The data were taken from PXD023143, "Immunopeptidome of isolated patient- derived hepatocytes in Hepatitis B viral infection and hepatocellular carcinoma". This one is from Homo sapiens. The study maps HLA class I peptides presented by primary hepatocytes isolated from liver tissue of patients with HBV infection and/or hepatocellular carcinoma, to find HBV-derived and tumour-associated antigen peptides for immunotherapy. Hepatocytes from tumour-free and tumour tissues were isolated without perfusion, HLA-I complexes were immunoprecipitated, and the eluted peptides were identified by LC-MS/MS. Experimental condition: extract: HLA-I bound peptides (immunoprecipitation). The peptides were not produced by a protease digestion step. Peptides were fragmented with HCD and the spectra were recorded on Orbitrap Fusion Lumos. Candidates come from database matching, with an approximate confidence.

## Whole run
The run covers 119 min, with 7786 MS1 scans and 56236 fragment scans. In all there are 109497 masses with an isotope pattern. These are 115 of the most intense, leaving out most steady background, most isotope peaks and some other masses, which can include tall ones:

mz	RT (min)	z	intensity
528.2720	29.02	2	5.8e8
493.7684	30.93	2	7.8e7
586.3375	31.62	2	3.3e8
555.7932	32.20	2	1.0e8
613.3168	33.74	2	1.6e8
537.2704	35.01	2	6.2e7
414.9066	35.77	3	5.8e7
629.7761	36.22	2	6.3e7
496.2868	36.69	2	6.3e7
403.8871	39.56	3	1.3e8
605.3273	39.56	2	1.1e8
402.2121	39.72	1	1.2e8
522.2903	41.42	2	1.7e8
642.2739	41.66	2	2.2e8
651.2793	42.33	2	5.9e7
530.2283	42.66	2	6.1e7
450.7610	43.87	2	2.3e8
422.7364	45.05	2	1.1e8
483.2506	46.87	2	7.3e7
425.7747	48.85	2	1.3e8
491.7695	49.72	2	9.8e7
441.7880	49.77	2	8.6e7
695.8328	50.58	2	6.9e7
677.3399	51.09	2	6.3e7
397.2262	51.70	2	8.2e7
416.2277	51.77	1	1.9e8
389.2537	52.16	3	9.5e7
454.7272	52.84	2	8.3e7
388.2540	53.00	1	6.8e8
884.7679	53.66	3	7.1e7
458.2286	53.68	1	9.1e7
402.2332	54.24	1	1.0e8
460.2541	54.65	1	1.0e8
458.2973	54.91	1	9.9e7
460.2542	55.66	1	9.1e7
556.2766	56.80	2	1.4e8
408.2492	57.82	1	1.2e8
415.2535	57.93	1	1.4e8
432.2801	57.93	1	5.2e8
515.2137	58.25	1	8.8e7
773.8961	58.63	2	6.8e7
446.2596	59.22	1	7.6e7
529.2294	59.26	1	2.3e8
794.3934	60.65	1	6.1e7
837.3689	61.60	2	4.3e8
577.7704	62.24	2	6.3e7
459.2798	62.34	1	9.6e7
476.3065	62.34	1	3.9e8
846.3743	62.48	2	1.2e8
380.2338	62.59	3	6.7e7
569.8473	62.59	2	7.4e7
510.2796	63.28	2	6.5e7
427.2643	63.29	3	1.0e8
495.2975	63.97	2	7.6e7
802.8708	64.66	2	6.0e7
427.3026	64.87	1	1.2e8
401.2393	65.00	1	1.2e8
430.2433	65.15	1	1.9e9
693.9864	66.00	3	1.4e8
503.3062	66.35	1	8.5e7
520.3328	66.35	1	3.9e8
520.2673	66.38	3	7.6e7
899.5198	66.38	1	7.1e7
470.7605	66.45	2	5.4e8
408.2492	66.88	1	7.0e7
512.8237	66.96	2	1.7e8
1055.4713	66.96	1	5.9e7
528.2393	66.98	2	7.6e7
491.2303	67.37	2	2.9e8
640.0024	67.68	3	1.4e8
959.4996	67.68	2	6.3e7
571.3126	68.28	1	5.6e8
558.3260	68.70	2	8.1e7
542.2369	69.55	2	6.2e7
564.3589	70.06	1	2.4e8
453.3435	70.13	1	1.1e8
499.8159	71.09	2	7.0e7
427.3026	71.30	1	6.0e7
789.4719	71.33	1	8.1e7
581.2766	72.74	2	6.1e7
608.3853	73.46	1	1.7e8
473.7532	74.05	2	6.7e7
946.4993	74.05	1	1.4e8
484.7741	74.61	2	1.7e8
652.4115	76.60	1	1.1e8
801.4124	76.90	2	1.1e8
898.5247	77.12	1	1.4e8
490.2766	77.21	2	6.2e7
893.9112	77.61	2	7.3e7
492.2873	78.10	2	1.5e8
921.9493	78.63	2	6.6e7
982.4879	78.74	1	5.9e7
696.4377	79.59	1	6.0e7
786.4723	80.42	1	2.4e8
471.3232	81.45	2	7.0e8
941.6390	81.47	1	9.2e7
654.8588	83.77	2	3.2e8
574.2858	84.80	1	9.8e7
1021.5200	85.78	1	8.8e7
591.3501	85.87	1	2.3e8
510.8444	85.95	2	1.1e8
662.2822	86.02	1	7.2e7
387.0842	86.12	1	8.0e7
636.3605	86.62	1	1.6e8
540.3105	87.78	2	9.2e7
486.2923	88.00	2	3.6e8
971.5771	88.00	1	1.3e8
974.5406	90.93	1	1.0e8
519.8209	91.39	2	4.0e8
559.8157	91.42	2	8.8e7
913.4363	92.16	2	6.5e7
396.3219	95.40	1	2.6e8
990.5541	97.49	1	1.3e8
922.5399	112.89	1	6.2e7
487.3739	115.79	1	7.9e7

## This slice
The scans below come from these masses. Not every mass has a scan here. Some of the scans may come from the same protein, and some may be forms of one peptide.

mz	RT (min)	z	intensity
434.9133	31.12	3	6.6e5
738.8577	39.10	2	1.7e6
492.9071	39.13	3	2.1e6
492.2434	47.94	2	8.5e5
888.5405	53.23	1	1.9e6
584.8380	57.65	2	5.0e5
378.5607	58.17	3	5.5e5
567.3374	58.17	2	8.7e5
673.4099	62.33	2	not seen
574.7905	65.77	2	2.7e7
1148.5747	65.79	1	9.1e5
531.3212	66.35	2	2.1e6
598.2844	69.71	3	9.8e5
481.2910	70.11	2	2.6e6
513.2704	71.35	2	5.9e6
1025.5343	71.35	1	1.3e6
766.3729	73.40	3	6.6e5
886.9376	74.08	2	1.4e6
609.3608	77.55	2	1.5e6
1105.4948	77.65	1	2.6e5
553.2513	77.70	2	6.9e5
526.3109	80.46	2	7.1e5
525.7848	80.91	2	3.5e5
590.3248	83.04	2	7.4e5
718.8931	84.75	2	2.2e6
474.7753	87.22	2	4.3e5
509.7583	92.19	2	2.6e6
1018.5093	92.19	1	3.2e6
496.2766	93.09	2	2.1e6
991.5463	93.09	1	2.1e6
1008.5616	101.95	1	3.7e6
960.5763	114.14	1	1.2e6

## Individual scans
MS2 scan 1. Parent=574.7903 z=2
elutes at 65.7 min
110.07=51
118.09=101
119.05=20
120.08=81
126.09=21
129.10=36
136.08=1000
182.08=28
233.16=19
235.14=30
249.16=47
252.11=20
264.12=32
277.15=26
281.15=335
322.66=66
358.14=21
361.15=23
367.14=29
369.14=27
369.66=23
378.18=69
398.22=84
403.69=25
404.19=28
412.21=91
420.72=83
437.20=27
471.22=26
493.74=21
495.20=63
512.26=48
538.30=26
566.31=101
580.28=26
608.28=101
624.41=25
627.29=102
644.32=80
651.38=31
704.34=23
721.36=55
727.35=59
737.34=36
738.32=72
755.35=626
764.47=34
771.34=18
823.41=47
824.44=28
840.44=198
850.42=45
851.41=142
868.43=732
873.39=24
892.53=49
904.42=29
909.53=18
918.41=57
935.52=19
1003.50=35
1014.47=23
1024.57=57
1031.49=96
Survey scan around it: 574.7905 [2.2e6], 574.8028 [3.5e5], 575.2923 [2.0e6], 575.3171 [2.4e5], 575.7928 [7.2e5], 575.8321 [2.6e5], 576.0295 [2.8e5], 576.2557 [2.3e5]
Explained peaks:
ion	m/z
Imm-H	110.07
y1	118.09
Imm-F	120.08
Imm-Y	136.08
a2	233.16
int(LY-CO)	249.16
int(HN)	252.11
int(LY)	277.15
y2	281.15
int(NDQ)	358.14
int(HND)	367.14
b6-NH3++	369.66
b6++	378.18
b3	398.22
int(NDQL)	471.22
int(HNDQ)	495.20
b4	512.26
b5	627.29
a6	727.35
b6-H2O	737.34
b6-NH3	738.32
b6	755.35
a7	840.44
b7-H2O	850.42
b7-NH3	851.41
b7	868.43
a8	1003.50
b8-NH3	1014.47
b8	1031.49
Peptide call: FLHNDQLYV (high, 99%)

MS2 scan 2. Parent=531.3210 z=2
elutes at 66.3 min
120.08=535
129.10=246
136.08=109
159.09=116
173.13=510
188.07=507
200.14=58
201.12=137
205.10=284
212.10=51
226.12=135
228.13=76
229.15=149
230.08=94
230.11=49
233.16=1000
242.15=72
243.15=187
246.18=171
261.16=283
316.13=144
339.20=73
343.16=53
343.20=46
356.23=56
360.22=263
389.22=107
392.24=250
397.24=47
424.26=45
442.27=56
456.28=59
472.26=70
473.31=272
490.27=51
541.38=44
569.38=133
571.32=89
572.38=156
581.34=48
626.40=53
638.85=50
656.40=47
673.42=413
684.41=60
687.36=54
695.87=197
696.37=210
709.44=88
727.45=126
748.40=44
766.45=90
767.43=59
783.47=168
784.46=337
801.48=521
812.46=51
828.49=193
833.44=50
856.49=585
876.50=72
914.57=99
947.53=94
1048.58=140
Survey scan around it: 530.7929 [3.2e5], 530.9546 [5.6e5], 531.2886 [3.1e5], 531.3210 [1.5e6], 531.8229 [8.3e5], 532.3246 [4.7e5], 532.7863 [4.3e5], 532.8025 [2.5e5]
Explained peaks:
ion	m/z
Imm-F	120.08
int(IN-CO)	200.14
int(QT-H2O)	212.10
int(IN)	228.13
y2-NH3	229.15
int(QT)	230.11
a2	233.16
int(LQ)	242.15
int(NK)	243.15
y2	246.18
b2	261.16
y3-NH3	343.20
int(INK)	356.23
y3	360.22
b3	389.22
y7-H2O++	392.24
int(LQTV)	442.27
y4-NH3	456.28
b4-H2O	472.26
y4	473.31
b4	490.27
b5-H2O	571.32
y5	572.38
y6-NH3	656.40
y6	673.42
b6-H2O	684.41
y7-H2O	783.47
y7-NH3	784.46
y7	801.48
y8	914.57
Peptide call: FLQTVINKV (high, 99%)
Probably mixed in: LSRLVGTEW, charge 2, m/z 530.79; its peaks: b2 201.12, y1 205.10, b5 569.38, b6 626.40, b7 727.45, b8 856.49

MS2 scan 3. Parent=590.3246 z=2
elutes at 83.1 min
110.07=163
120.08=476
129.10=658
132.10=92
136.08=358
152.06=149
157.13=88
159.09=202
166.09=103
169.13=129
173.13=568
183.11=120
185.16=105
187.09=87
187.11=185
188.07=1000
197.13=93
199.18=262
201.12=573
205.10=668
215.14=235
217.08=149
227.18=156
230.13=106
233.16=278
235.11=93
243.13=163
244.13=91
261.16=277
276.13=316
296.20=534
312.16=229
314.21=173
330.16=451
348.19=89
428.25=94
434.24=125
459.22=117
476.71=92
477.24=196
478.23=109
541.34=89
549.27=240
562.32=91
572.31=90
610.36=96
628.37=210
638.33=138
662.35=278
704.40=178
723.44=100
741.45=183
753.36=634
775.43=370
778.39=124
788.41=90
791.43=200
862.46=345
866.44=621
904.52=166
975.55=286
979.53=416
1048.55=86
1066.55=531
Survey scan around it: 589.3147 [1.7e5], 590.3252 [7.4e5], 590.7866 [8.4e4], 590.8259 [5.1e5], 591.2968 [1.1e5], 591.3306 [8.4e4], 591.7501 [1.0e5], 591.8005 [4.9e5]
Explained peaks:
ion	m/z
Imm-Y	136.08
Imm-W	159.09
a2	173.13
b2-H2O	183.11
y1-H2O	187.09
int(LL-CO)	199.18
b2	201.12
y1	205.10
int(LL)	227.18
int(AY)	235.11
int(DK)	244.13
y2	276.13
b3-H2O	296.20
b3	314.21
int(LDKA)	428.25
int(KAYA)	434.24
int(DKAY)	478.23
y5	638.33
b7-H2O	723.44
b7	741.45
y6	753.36
y7	866.44
b8	904.52
b9	975.55
y8	979.53
y9-H2O	1048.55
y9	1066.55
Peptide call: ISLLDKAYAW (high, 99%)

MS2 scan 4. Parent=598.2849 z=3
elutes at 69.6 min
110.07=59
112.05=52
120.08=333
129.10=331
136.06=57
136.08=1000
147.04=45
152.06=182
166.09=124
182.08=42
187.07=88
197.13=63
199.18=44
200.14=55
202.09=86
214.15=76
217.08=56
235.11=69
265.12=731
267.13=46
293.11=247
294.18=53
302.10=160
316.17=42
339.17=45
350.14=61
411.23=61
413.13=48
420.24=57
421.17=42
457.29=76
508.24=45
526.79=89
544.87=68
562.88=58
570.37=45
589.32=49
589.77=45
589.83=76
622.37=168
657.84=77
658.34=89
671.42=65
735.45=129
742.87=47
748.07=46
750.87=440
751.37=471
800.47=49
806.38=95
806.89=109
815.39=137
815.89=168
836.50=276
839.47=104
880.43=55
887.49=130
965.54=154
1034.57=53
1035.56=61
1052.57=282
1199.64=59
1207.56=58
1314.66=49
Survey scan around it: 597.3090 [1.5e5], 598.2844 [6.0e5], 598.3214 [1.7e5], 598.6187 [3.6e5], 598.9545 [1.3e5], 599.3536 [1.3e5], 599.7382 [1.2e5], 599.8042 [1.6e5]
Explained peaks:
ion	m/z
Imm-F	120.08
Imm-Y	136.08
y1	166.09
int(EG)	187.07
int(AK)	200.14
int(SE)	217.08
int(FS)	235.11
a2	265.12
b2	293.11
y2	294.18
int(GED)	302.10
b3	350.14
int(TRAK)	457.29
y9++	526.79
y5	622.37
y11++	657.84
y6	735.45
y13++	750.87
y13++ 13C	751.37
y14-H2O++	806.38
y14-H2O++ 13C	806.89
y14++	815.39
y14++ 13C	815.89
y7	836.50
y8	965.54
y9-H2O	1034.57
y9-H2O 13C	1035.56
y9	1052.57
y10	1199.64
y11	1314.66
Peptide call: YEGEDFSETLTRAKF (high, 99%)

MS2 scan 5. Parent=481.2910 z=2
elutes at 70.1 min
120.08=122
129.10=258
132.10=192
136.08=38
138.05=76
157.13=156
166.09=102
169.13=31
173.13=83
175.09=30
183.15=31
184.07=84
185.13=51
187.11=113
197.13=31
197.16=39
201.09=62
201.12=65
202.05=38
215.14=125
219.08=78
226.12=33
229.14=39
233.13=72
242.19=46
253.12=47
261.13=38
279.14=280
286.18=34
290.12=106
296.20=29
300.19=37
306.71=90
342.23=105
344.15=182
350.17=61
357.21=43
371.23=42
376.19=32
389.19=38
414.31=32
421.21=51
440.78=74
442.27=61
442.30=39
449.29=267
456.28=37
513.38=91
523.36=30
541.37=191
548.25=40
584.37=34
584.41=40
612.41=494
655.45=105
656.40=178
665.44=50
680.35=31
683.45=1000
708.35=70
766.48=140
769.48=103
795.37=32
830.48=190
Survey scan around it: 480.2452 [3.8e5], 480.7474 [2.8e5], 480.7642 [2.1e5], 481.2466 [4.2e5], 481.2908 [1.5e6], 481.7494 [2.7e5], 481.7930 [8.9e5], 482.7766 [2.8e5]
Explained peaks:
ion	m/z
y1	132.10
int(LS-CO)	173.13
int(LS)	201.12
y2-CH4SO	215.14
int(AM(+15.99))	219.08
b2	242.19
y2-H2O	261.13
y2	279.14
y3-CH4SO	286.18
int(AAM(+15.99))	290.12
int(SLV)	300.19
b6++	306.71
b7++	342.23
y3	350.17
y4-CH4SO	357.21
int(SLVA)	371.23
int(VAAM(+15.99))	389.19
a4	414.31
y4	421.21
b4	442.30
precursor-CH4SO++	449.29
y5-CH4SO	456.28
a5	513.38
b5-H2O	523.36
b5	541.37
a6	584.41
b6	612.41
a7	655.45
y7-CH4SO	656.40
b7-H2O	665.44
b7	683.45
b8-CH4SO	766.48
y8-CH4SO	769.48
b8	830.48
Peptide call: KLSLVAAM(+15.99)L (high, 99%)

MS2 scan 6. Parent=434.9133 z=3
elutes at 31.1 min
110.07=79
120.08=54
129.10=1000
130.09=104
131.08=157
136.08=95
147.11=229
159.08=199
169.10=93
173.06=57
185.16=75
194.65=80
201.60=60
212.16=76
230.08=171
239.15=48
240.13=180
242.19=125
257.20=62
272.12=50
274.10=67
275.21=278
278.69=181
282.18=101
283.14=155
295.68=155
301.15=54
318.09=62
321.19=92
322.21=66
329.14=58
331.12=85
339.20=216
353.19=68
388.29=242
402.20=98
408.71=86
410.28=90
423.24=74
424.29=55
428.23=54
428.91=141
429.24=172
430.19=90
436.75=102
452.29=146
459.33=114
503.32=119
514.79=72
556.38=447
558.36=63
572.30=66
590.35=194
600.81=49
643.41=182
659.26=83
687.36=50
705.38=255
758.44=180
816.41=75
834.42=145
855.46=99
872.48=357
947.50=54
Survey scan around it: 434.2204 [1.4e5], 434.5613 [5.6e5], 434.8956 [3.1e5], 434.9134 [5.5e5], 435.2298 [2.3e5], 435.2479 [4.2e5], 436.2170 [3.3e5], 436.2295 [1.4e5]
Explained peaks:
ion	m/z
b2-H2O++	120.08
y1-H2O	129.10
y1-NH3	130.09
y1	147.11
y3++	194.65
b2-H2O	239.15
b2-NH3	240.13
y2-H2O	257.20
y2	275.21
y5++	295.68
int(DSD)	318.09
b3-NH3	339.20
y6++	353.19
y3	388.29
y7-H2O++	408.71
precursor-H2O+++	428.91
precursor-NH3+++	429.24
b4-NH3	452.29
y4	503.32
y9-H2O++	514.79
y5	590.35
y6-H2O	687.36
y6	705.38
y7-H2O	816.41
y7	834.42
y8	947.50
Peptide call: QKVLEDSDLKK (high, 99%)
Probably mixed in: TGDGVNDSPALKK, charge 3, m/z 434.56; its peaks: b2 159.08, b3 274.10, b4 331.12, b5 430.19, y4 459.33, y5 556.38, y6 643.41, b7 659.26, y7 758.44, y8 872.48

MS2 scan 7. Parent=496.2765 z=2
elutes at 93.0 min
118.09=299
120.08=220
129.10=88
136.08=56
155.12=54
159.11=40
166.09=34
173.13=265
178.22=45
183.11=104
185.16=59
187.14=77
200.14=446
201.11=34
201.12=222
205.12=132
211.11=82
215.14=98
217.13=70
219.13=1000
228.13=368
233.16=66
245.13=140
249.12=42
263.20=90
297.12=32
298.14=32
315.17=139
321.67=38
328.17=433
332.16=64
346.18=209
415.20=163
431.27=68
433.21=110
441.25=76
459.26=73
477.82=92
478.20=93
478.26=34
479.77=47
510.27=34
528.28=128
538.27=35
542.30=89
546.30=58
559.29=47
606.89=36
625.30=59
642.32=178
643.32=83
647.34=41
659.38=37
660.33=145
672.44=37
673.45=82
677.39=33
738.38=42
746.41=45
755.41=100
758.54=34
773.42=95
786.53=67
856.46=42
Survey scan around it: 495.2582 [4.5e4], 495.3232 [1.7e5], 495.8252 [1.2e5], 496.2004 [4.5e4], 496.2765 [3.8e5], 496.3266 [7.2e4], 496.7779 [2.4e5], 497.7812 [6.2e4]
Explained peaks:
ion	m/z
y1	118.09
Imm-F	120.08
int(TI-CO)	187.14
a2	200.14
y2-H2O	201.12
b2-NH3	211.11
int(TI)	215.14
int(PF-CO)	217.13
y2	219.13
b2	228.13
int(PF)	245.13
int(FT)	249.12
b3-NH3	298.14
b3	315.17
int(PFT-H2O)	328.17
int(SPF)	332.16
int(PFT)	346.18
int(SPFT)	433.21
int(PFTI)	459.26
b5	559.29
b6-H2O	642.32
y6-H2O	659.38
b6	660.33
y6	677.39
y7-H2O	746.41
b7-H2O	755.41
b7	773.42
b8-H2O	856.46
Peptide call: NLSPFTITV (high, 99%)

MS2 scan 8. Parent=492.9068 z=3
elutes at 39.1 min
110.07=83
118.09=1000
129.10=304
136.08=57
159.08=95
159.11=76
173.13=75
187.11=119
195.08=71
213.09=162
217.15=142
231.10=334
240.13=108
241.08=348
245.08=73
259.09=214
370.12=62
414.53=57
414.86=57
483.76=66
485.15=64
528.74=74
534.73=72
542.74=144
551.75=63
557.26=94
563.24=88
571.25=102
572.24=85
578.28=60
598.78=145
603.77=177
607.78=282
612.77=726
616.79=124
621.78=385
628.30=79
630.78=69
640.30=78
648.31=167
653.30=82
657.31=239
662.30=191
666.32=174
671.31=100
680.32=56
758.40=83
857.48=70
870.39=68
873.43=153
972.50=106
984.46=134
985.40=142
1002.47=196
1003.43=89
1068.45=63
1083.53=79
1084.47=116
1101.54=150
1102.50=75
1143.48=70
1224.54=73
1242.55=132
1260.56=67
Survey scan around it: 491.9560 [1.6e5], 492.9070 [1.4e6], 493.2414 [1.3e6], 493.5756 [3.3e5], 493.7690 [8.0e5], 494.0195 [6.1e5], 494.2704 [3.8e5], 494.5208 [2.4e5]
Explained peaks:
ion	m/z
y1	118.09
int(GT)	159.08
y2	217.15
a2	231.10
b2-H2O	241.08
int(ED)	245.08
b2	259.09
b3-H2O	370.12
b4-H2O	485.15
b9-H2O++	542.74
b9++	551.75
b10-H2O++	571.25
b11-H2O++	621.78
b11++	630.78
b12-H2O++	671.31
b12++	680.32
b7-H2O	870.39
b9-H2O	1084.47
b9	1102.50
b11-H2O	1242.55
b11	1260.56
Peptide call: EEEDKKEDVGTVV (fairly high, 90%)

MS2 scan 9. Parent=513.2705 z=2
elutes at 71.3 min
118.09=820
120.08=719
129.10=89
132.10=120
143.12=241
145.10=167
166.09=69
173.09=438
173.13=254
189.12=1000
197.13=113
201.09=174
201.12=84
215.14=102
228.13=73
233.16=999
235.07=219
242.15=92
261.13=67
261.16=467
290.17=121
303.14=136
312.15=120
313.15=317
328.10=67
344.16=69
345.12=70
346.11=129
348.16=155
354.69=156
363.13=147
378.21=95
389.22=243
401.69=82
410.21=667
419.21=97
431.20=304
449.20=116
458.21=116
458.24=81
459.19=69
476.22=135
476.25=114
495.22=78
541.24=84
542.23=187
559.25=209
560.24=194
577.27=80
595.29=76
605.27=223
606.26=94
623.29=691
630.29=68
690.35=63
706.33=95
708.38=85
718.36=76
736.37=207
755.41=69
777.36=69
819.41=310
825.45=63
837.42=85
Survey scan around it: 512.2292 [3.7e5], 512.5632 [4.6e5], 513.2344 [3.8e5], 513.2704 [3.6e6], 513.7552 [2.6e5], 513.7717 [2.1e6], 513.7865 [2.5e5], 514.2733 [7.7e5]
Explained peaks:
ion	m/z
y1	118.09
Imm-F	120.08
int(TA-CO)	145.10
int(TA)	173.09
y2	189.12
int(IT-H2O)	197.13
int(IT)	215.14
a2	233.16
int(SM(+15.99))	235.07
int(LQ)	242.15
int(M(+15.99)I)	261.13
b2	261.16
y3	290.17
int(QSM(+15.99)-H2O)	345.12
int(SM(+15.99)I)	348.16
int(QSM(+15.99))	363.13
b3	389.22
int(SM(+15.99)IT)	449.20
b4-H2O	458.24
int(LQSM(+15.99))	476.22
b4	476.25
a5	595.29
b5-H2O	605.27
b5-NH3	606.26
b5	623.29
a6	708.38
b6-H2O	718.36
b6	736.37
b7-H2O	819.41
b7	837.42
Peptide call: FLQSM(+15.99)ITAV (high, 99%)

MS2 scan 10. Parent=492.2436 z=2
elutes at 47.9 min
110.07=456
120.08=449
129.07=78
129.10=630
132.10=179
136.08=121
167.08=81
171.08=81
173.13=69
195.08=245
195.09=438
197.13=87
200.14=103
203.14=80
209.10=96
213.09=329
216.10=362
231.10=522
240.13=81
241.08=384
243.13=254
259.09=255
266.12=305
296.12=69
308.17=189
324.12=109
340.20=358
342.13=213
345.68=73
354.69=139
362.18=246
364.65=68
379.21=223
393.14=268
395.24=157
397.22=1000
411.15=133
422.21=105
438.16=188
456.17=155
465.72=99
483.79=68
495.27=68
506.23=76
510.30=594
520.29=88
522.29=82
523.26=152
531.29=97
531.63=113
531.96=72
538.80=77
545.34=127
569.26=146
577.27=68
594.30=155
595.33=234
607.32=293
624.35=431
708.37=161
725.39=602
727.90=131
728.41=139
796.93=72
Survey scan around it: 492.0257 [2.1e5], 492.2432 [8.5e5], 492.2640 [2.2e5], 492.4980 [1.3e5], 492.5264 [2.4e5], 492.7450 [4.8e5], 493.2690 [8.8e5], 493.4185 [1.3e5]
Explained peaks:
ion	m/z
Imm-H	110.07
y1	132.10
int(GH)	195.09
y2	203.14
int(HA)	209.10
int(TN)	216.10
a2	231.10
b2-H2O	241.08
b2	259.09
int(GHA)	266.12
int(LGH)	308.17
y3	340.20
b3-H2O	342.13
y7-NH3++	354.69
y4-H2O	379.21
y4	397.22
int(NLGH)	422.21
b4-H2O	456.17
y5	510.30
b5-H2O	569.26
y6-NH3	607.32
y6	624.35
y7-NH3	708.37
y7	725.39
Peptide call: EETNLGHAL (high, 99%)

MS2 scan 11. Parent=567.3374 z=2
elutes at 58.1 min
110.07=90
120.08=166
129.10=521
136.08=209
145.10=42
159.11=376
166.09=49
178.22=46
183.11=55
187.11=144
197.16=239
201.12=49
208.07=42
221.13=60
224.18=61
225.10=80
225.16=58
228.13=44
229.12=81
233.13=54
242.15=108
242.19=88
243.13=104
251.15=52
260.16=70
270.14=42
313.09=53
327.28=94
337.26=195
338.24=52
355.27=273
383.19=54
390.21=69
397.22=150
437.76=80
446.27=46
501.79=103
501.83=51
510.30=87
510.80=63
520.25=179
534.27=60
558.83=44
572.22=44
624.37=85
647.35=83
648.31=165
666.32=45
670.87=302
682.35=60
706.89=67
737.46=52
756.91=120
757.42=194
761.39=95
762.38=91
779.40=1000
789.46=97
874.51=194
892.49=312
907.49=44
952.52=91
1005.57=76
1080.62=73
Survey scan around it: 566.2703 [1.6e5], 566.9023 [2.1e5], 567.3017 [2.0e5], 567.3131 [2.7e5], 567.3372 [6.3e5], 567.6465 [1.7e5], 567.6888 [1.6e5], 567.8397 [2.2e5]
Explained peaks:
ion	m/z
Imm-H	110.07
int(DI-CO)	201.12
b2-H2O	224.18
b2-NH3	225.16
int(DI)	229.12
y2-H2O	242.15
b2	242.19
y2-NH3	243.13
int(IH)	251.15
y2	260.16
a3	327.28
b3-H2O	337.26
b3-NH3	338.24
b3	355.27
int(LPGD)	383.19
y7++	390.21
y3	397.22
b8++	437.76
b9++	501.79
y4	510.30
int(PGDIH)	520.25
precursor-NH3++	558.83
b6	624.37
int(PGDIHQ)	648.31
y6	682.35
b7	737.46
y7-H2O	761.39
y7-NH3	762.38
y7	779.40
b8	874.51
y8	892.49
y9	1005.57
Peptide call: KLLPGDIHQI (high, 99%)

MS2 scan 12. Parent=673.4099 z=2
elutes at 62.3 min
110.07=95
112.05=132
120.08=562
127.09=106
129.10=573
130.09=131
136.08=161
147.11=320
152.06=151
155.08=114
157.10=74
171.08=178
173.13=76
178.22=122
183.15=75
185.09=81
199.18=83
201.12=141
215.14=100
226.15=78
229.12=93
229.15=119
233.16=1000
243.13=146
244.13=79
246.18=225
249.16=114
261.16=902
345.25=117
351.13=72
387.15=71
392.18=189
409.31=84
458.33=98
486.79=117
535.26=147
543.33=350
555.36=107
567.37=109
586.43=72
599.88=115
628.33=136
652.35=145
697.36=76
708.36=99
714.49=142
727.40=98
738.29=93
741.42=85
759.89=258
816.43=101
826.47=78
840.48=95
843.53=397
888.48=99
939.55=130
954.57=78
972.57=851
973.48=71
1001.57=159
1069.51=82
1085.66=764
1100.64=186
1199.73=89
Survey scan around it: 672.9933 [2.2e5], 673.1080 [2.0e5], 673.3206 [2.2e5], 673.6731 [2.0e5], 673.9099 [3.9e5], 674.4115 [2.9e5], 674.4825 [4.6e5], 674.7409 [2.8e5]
Explained peaks:
ion	m/z
Imm-F	120.08
y1-H2O	129.10
y1-NH3	130.09
y1	147.11
int(IE-CO)	215.14
y2-NH3	229.15
a2	233.16
int(IE)	243.13
y2	246.18
b2	261.16
y3	345.25
int(EEQ)	387.15
y4	458.33
y8++	486.79
y9++	543.33
y5	586.43
y10++	599.88
y6	714.49
y7	843.53
b7	888.48
y8-H2O	954.57
y8	972.57
b8	1001.57
y9	1085.66
b9	1100.64
Peptide call: FLIEEQKIVVK (high, 99%)

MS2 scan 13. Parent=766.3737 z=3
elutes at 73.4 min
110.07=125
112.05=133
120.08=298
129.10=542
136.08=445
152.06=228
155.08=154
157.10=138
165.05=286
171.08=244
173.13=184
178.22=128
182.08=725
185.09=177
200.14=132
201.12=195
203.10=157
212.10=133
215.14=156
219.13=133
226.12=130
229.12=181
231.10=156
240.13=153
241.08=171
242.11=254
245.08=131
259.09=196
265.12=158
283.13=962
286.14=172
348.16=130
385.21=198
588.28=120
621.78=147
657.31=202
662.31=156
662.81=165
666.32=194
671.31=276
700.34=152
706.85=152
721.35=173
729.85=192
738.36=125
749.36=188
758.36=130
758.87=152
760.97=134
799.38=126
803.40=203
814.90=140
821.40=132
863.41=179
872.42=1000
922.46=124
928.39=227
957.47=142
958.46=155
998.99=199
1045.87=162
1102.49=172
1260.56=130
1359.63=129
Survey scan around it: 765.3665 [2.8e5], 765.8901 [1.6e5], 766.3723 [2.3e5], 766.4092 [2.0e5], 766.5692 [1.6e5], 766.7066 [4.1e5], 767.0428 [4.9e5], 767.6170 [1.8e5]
Compared with scan 8, the neutral mass is about 820.40 Da heavier. Recurring here: that scan's b2, b9 and b11.
Explained peaks:
ion	m/z
int(VG-CO)	129.10
Imm-Y	136.08
int(VG)	157.10
int(TV-CO)	173.13
y1	182.08
int(TT-H2O)	185.09
int(TV)	201.12
int(TT)	203.10
int(ID)	229.12
a2	231.10
b2-H2O	241.08
int(ED)	245.08
b2	259.09
y2-H2O	265.12
y2	283.13
int(GID)	286.14
int(VGID)	385.21
b11-H2O++	621.78
b12-H2O++	671.31
b13++	729.85
b14-H2O++	749.36
b14++	758.36
b14++ 13C	758.87
b15++	814.90
y8-H2O	821.40
b16-H2O++	863.41
b16++	872.42
b18++	957.47
b19-H2O++	998.99
b9	1102.49
b11	1260.56
b12	1359.63
Peptide call: EEEDKKEDVGTVVGIDLGTTY (high, 99%)

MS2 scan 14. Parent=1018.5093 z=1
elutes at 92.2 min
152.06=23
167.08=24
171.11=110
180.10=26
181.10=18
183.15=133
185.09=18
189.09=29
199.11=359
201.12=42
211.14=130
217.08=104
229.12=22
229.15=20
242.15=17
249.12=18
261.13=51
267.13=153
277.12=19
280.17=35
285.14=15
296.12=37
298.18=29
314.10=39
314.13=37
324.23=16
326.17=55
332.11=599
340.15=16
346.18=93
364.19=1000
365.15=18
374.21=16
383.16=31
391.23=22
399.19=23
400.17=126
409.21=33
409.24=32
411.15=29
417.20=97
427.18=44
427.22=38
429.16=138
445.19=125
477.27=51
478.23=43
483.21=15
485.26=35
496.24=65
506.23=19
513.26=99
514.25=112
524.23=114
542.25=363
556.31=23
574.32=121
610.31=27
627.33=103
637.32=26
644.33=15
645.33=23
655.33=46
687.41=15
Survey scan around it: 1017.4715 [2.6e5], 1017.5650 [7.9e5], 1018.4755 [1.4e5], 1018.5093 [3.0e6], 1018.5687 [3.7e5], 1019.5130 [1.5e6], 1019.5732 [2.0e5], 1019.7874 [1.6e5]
Explained peaks:
ion	m/z
int(PT-CO)	171.11
int(PT-H2O)	181.10
int(LP-CO)	183.15
a2	189.09
int(PT)	199.11
int(DL-CO)	201.12
int(LP)	211.14
b2	217.08
int(DL)	229.12
y2-H2O	249.12
y2	267.13
int(LPL)	324.23
int(DLP)	326.17
b3	332.11
y3-H2O	346.18
y3	364.19
int(PLPT)	409.24
a4	417.20
b4-H2O	427.18
b4	445.19
y4	477.27
a5	514.25
b5-H2O	524.23
b5	542.25
y5-H2O	556.31
y5	574.32
a6	627.33
b6-H2O	637.32
b6	655.33
y6	687.41
Peptide call: SEDLPLPTF (high, 99%)

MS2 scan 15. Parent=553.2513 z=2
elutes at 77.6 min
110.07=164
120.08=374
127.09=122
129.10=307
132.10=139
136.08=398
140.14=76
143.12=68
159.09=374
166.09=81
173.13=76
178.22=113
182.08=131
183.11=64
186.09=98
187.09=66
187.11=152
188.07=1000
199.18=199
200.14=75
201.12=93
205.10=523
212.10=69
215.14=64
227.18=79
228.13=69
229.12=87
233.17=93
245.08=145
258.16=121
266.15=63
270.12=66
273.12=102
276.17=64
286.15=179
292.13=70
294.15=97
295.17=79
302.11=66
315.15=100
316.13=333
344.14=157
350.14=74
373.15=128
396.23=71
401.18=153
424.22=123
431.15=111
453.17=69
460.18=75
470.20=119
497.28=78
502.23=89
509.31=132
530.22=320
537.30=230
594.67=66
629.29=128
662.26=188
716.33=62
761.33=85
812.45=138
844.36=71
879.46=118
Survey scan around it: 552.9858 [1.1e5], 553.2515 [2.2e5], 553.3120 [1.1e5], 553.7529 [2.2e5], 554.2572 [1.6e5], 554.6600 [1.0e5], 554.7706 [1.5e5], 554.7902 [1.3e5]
Explained peaks:
ion	m/z
Imm-W	159.09
y1-H2O	187.09
y1	205.10
a2	258.16
int(SGQ)	273.12
b2	286.15
y2-H2O	315.15
y2-NH3	316.13
int(DEV)	344.14
y3-NH3	373.15
b3	401.18
int(WDE)	431.15
y4-NH3	460.18
a4	502.23
b4	530.22
b5	629.29
b6	716.33
Peptide call: VWDEVSGQW (high, 99%)

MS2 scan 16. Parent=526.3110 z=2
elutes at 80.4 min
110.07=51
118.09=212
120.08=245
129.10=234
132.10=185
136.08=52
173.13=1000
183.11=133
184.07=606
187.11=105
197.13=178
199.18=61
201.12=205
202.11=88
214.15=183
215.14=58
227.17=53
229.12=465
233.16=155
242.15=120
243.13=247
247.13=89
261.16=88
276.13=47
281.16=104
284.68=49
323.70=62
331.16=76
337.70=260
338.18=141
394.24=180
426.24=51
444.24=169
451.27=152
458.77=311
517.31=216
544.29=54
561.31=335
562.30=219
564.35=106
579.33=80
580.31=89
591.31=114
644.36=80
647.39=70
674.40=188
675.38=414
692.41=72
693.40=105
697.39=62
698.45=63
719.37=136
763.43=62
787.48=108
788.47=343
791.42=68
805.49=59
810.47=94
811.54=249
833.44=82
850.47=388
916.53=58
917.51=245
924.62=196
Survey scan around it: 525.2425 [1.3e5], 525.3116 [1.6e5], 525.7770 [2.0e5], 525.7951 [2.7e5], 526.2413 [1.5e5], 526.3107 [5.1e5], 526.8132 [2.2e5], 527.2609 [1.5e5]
Explained peaks:
ion	m/z
Imm-H	110.07
y1	118.09
int(LS-CO)	173.13
int(LS-H2O)	183.11
int(LL-CO)	199.18
int(LS)	201.12
a2	214.15
int(LE-CO)	215.14
int(LL)	227.17
y2-H2O	229.12
b2	242.15
int(LE)	243.13
y2	247.13
b5-H2O++	281.16
b6-H2O++	337.70
int(LSH)	338.18
b7-H2O++	394.24
int(LLSH)	451.27
b8-H2O++	458.77
precursor-H2O++	517.31
b5-H2O	561.31
b5-NH3	562.30
b5	579.33
b6-H2O	674.40
b6-NH3	675.38
b6	692.41
y6	697.39
b7-H2O	787.48
b7-NH3	788.47
b7	805.49
y7	810.47
b8-H2O	916.53
b8-NH3	917.51
Peptide call: QLLSHILEV (high, 99%)

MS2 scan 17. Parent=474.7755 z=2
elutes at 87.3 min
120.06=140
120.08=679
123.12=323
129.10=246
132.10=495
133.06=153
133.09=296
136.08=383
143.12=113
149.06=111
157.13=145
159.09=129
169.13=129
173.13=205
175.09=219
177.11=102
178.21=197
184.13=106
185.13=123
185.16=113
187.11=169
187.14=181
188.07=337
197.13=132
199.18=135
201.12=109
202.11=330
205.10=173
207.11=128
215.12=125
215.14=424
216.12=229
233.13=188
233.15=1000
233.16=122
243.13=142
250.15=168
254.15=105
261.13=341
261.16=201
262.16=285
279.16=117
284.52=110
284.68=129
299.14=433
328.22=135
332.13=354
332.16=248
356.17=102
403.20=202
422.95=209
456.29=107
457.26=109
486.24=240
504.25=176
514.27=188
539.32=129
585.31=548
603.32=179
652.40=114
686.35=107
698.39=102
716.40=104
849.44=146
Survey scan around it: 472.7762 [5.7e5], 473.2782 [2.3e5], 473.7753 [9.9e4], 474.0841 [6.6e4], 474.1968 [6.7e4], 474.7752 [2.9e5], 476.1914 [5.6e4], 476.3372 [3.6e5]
Explained peaks:
ion	m/z
y1	132.10
b2-CH4SO	197.13
y2-H2O	215.14
a2	233.13
y2	233.15
b2	261.13
y3-H2O	328.22
b3	332.16
b4	403.20
b5-H2O	486.24
b5	504.25
b6-CH4SO	539.32
b6-H2O	585.31
b6	603.32
b7-CH4SO	652.40
b7-H2O	698.39
b7	716.40
Peptide call: M(+15.99)LAATVLTL (high, 98%)

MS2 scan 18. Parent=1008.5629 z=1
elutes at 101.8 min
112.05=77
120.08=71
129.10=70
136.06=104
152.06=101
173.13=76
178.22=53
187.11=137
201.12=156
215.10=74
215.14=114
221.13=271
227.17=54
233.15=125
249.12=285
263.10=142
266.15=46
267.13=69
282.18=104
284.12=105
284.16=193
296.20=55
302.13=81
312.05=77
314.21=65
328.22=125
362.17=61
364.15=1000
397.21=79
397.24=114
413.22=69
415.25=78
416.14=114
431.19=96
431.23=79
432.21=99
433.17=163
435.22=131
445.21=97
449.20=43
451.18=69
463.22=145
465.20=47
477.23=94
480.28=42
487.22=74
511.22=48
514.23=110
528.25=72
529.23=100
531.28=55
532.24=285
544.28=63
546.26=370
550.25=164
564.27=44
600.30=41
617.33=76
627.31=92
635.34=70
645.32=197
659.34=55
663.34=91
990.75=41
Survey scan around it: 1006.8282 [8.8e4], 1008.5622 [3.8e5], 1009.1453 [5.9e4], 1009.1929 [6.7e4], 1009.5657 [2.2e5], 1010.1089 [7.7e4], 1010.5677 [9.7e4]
Explained peaks:
ion	m/z
Imm-F	120.08
y2-H2O	215.14
a2	221.13
y2	233.15
b2	249.12
int(DVS-H2O)	284.12
int(SLL-H2O)	296.20
int(DVS)	302.13
int(SLL)	314.21
y3-H2O	328.22
int(FDV)	362.17
b3	364.15
int(SLLT)	415.25
a4	435.22
b4-H2O	445.21
int(FDVS)	449.20
b4	463.22
b5-H2O	532.24
b5	550.25
a6	635.34
b6-H2O	645.32
b6	663.34
Peptide call: TFDVSLLTI (medium, 80%); alternatively TFDVSILTI (very low, 15%)
These differ only by I and L, which have the same mass.

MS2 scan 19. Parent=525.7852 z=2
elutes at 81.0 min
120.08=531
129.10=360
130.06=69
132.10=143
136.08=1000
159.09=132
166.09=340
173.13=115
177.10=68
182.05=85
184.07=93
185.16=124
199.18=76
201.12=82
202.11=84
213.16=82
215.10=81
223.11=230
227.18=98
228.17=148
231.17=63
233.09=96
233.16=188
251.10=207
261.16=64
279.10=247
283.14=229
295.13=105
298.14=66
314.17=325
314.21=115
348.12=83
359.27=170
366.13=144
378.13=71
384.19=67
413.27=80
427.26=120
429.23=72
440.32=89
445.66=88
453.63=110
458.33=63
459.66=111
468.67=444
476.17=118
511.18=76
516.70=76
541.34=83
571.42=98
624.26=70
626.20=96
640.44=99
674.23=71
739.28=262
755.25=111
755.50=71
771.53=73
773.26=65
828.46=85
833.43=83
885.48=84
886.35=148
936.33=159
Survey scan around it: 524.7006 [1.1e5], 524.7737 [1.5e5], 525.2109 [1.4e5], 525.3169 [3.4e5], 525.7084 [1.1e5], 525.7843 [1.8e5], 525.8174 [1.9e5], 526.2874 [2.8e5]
Explained peaks:
ion	m/z
Imm-F	120.08
Imm-W	159.09
y1	166.09
y2	223.11
b5	541.34
b7	828.46
y7-H2O	833.43
b8	885.48
Peptide call: KAVLETWGF (fairly high, 90%)

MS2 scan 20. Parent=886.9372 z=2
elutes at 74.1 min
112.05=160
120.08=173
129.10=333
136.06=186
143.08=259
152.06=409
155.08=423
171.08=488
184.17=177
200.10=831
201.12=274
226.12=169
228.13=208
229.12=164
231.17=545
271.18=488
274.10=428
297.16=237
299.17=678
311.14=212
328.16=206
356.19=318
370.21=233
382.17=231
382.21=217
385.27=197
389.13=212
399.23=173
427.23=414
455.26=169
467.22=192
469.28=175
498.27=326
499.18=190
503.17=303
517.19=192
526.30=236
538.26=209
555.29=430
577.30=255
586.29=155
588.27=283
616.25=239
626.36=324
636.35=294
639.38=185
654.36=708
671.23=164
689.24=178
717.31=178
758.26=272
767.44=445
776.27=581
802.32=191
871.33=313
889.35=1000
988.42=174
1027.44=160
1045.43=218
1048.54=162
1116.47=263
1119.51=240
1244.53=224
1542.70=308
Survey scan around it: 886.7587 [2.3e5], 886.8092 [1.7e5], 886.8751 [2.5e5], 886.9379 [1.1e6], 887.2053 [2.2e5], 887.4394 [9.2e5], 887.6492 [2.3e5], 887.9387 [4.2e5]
Explained peaks:
ion	m/z
b3	200.10
int(AGV)	228.13
y2	231.17
a4	271.18
int(DTG)	274.10
b4	299.17
int(VQAG)	356.19
int(AAVQ)	370.21
int(DTGD)	389.13
a5	399.23
b5	427.23
b6	498.27
b7-NH3	538.26
b7	555.29
a8	626.36
b8-H2O	636.35
b8	654.36
b9	767.44
y10-H2O	988.42
y11	1119.51
b17	1542.70
Peptide call: GAAVQAGVLSGDQDTGDLV (fairly high, 90%)

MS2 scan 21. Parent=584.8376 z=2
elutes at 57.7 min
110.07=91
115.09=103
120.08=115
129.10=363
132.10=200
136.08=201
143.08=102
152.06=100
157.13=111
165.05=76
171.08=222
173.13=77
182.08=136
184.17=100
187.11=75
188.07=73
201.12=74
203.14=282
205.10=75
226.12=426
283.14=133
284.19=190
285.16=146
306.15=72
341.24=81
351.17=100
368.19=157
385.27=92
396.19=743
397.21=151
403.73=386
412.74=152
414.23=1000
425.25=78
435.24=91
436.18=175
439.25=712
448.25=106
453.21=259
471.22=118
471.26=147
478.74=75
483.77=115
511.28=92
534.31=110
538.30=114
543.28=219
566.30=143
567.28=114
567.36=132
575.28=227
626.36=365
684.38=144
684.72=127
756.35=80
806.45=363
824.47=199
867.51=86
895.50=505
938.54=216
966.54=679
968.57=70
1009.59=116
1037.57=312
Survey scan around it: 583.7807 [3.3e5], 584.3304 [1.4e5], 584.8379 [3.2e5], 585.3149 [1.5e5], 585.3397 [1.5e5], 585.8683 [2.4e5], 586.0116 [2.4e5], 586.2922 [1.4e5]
Explained peaks:
ion	m/z
y1	132.10
y2	203.14
b7-H2O++	403.73
b7++	412.74
b8-H2O++	439.25
b8++	448.25
b9++	483.77
b5	626.36
b7-H2O	806.45
b7	824.47
a8	867.51
b8	895.50
a9	938.54
b9	966.54
b10	1037.57
Peptide call: RIINEPTAAAI (fairly high, 90%)

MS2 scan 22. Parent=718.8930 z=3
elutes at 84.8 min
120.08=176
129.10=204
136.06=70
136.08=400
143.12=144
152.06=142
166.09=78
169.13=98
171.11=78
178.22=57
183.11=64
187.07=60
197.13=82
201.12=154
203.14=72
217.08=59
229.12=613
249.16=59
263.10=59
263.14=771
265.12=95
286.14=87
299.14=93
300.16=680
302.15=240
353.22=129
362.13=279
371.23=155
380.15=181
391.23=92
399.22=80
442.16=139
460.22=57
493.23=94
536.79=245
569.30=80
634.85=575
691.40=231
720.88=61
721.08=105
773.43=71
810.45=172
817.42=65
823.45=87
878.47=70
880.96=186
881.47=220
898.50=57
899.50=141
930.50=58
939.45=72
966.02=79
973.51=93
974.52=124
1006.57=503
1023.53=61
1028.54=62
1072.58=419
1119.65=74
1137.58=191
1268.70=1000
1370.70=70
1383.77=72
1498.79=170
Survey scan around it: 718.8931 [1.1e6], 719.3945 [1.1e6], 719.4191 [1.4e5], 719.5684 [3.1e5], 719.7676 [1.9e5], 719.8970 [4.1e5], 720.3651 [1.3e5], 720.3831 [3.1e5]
Explained peaks: -
Peptide call: unassigned

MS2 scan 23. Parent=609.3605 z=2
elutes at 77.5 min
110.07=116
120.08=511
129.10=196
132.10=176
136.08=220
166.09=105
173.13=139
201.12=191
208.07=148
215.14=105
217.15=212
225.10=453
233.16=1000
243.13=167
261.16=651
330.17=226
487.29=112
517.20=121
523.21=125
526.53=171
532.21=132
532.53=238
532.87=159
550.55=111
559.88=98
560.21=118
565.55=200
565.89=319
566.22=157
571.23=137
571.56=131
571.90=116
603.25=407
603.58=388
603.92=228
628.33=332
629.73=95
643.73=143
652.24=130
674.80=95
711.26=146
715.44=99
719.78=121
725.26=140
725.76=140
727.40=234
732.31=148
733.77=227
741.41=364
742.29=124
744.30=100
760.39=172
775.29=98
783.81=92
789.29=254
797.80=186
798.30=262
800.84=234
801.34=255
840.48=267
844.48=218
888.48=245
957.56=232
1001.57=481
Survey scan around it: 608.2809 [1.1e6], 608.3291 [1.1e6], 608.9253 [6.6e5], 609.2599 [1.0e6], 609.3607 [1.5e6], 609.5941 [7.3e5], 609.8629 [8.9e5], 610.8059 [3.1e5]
Compared with scan 12, the neutral mass is about 128.10 Da lighter. Shared peaks include that scan's b2, b7 and b8. Shifted by that mass: that scan's y3 to 217.15 (y2 here), y7 to 715.44 (y6 here), y8 to 844.48 (y7 here), y9 to 957.56 (y8 here).
Explained peaks:
ion	m/z
Imm-F	120.08
y2	217.15
a2	233.16
b2	261.16
y6	715.44
b6	760.39
y7	844.48
b7	888.48
y8	957.56
b8	1001.57
Peptide call: FLIEEQKIVV (high, 99%)

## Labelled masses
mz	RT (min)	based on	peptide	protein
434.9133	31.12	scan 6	QKVLEDSDLKK	HSPA5
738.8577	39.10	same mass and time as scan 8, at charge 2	EEEDKKEDVGTVV	HSPA5
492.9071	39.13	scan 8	EEEDKKEDVGTVV	HSPA5
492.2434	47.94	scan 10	EETNLGHAL	STAB2
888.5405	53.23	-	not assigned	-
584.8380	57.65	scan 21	RIINEPTAAAI	HSPA5 (or a close relative)
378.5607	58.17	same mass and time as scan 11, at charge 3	KLLPGDIHQI	DOCK1
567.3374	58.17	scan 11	KLLPGDIHQI	DOCK1
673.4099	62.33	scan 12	FLIEEQKIVVK	RPL34
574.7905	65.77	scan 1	FLHNDQLYV	STAB2
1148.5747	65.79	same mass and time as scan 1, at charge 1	FLHNDQLYV	STAB2
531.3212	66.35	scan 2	FLQTVINKV	DOCK1
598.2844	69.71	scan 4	YEGEDFSETLTRAKF	HSPA5
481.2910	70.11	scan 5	KLSLVAAM(+15.99)L	HSPA5
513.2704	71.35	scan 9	FLQSM(+15.99)ITAV	CETP
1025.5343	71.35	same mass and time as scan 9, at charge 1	FLQSM(+15.99)ITAV	CETP
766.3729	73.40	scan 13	EEEDKKEDVGTVVGIDLGTTY	HSPA5
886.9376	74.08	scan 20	GAAVQAGVLSGDQDTGDLV	HSPA5
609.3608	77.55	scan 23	FLIEEQKIVV	RPL34
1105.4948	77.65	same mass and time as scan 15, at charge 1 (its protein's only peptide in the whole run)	VWDEVSGQW	RRS1 (rests on one peptide)
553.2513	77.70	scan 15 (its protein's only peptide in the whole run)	VWDEVSGQW	RRS1 (rests on one peptide)
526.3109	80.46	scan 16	QLLSHILEV	DOCK1
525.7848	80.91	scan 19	KAVLETWGF	CETP
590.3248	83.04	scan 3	ISLLDKAYAW	STAB2
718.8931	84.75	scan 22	not assigned	-
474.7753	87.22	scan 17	M(+15.99)LAATVLTL	CETP
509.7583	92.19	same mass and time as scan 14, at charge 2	SEDLPLPTF	CETP
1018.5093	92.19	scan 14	SEDLPLPTF	CETP
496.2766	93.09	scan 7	NLSPFTITV	CD163
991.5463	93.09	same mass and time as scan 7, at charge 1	NLSPFTITV	CD163
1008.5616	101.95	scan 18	TFDVSLLTI (I or L uncertain)	HSPA5 (or a close relative)
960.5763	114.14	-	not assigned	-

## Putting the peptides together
- Scans 1, 3 and 10: 3 peptides of Stabilin-2 (STAB2, Q8WWQ8). These scans cover residues 388-397, 536-544 and 1233-1241 of its 2551 residues.
- Scans 2, 11 and 16: 3 peptides of Dedicator of cytokinesis protein 1 (DOCK1, Q14185). These scans cover residues 360-368, 386-395 and 882-890 of its 1865 residues.
- Scans 4, 5, 6, 8, 13, 18, 20 and 21: 8 peptides of Endoplasmic reticulum chaperone BiP (HSPA5, P11021). These scans cover residues 2-10, 19-39, 197-207, 229-237, 313-327, 343-353 and 397-415 of its 654 residues. 2 of the peptides could also come from a close relative.
- Scans 9, 14, 17 and 19: 4 peptides of Cholesteryl ester transfer protein (CETP, P11597). These scans cover residues 1-9, 259-267, 310-318 and 425-433 of its 493 residues.
- Scans 12 and 23: 2 peptides of Large ribosomal subunit protein eL34 (RPL34, P49207). These scans cover residues 95-105 of its 117 residues.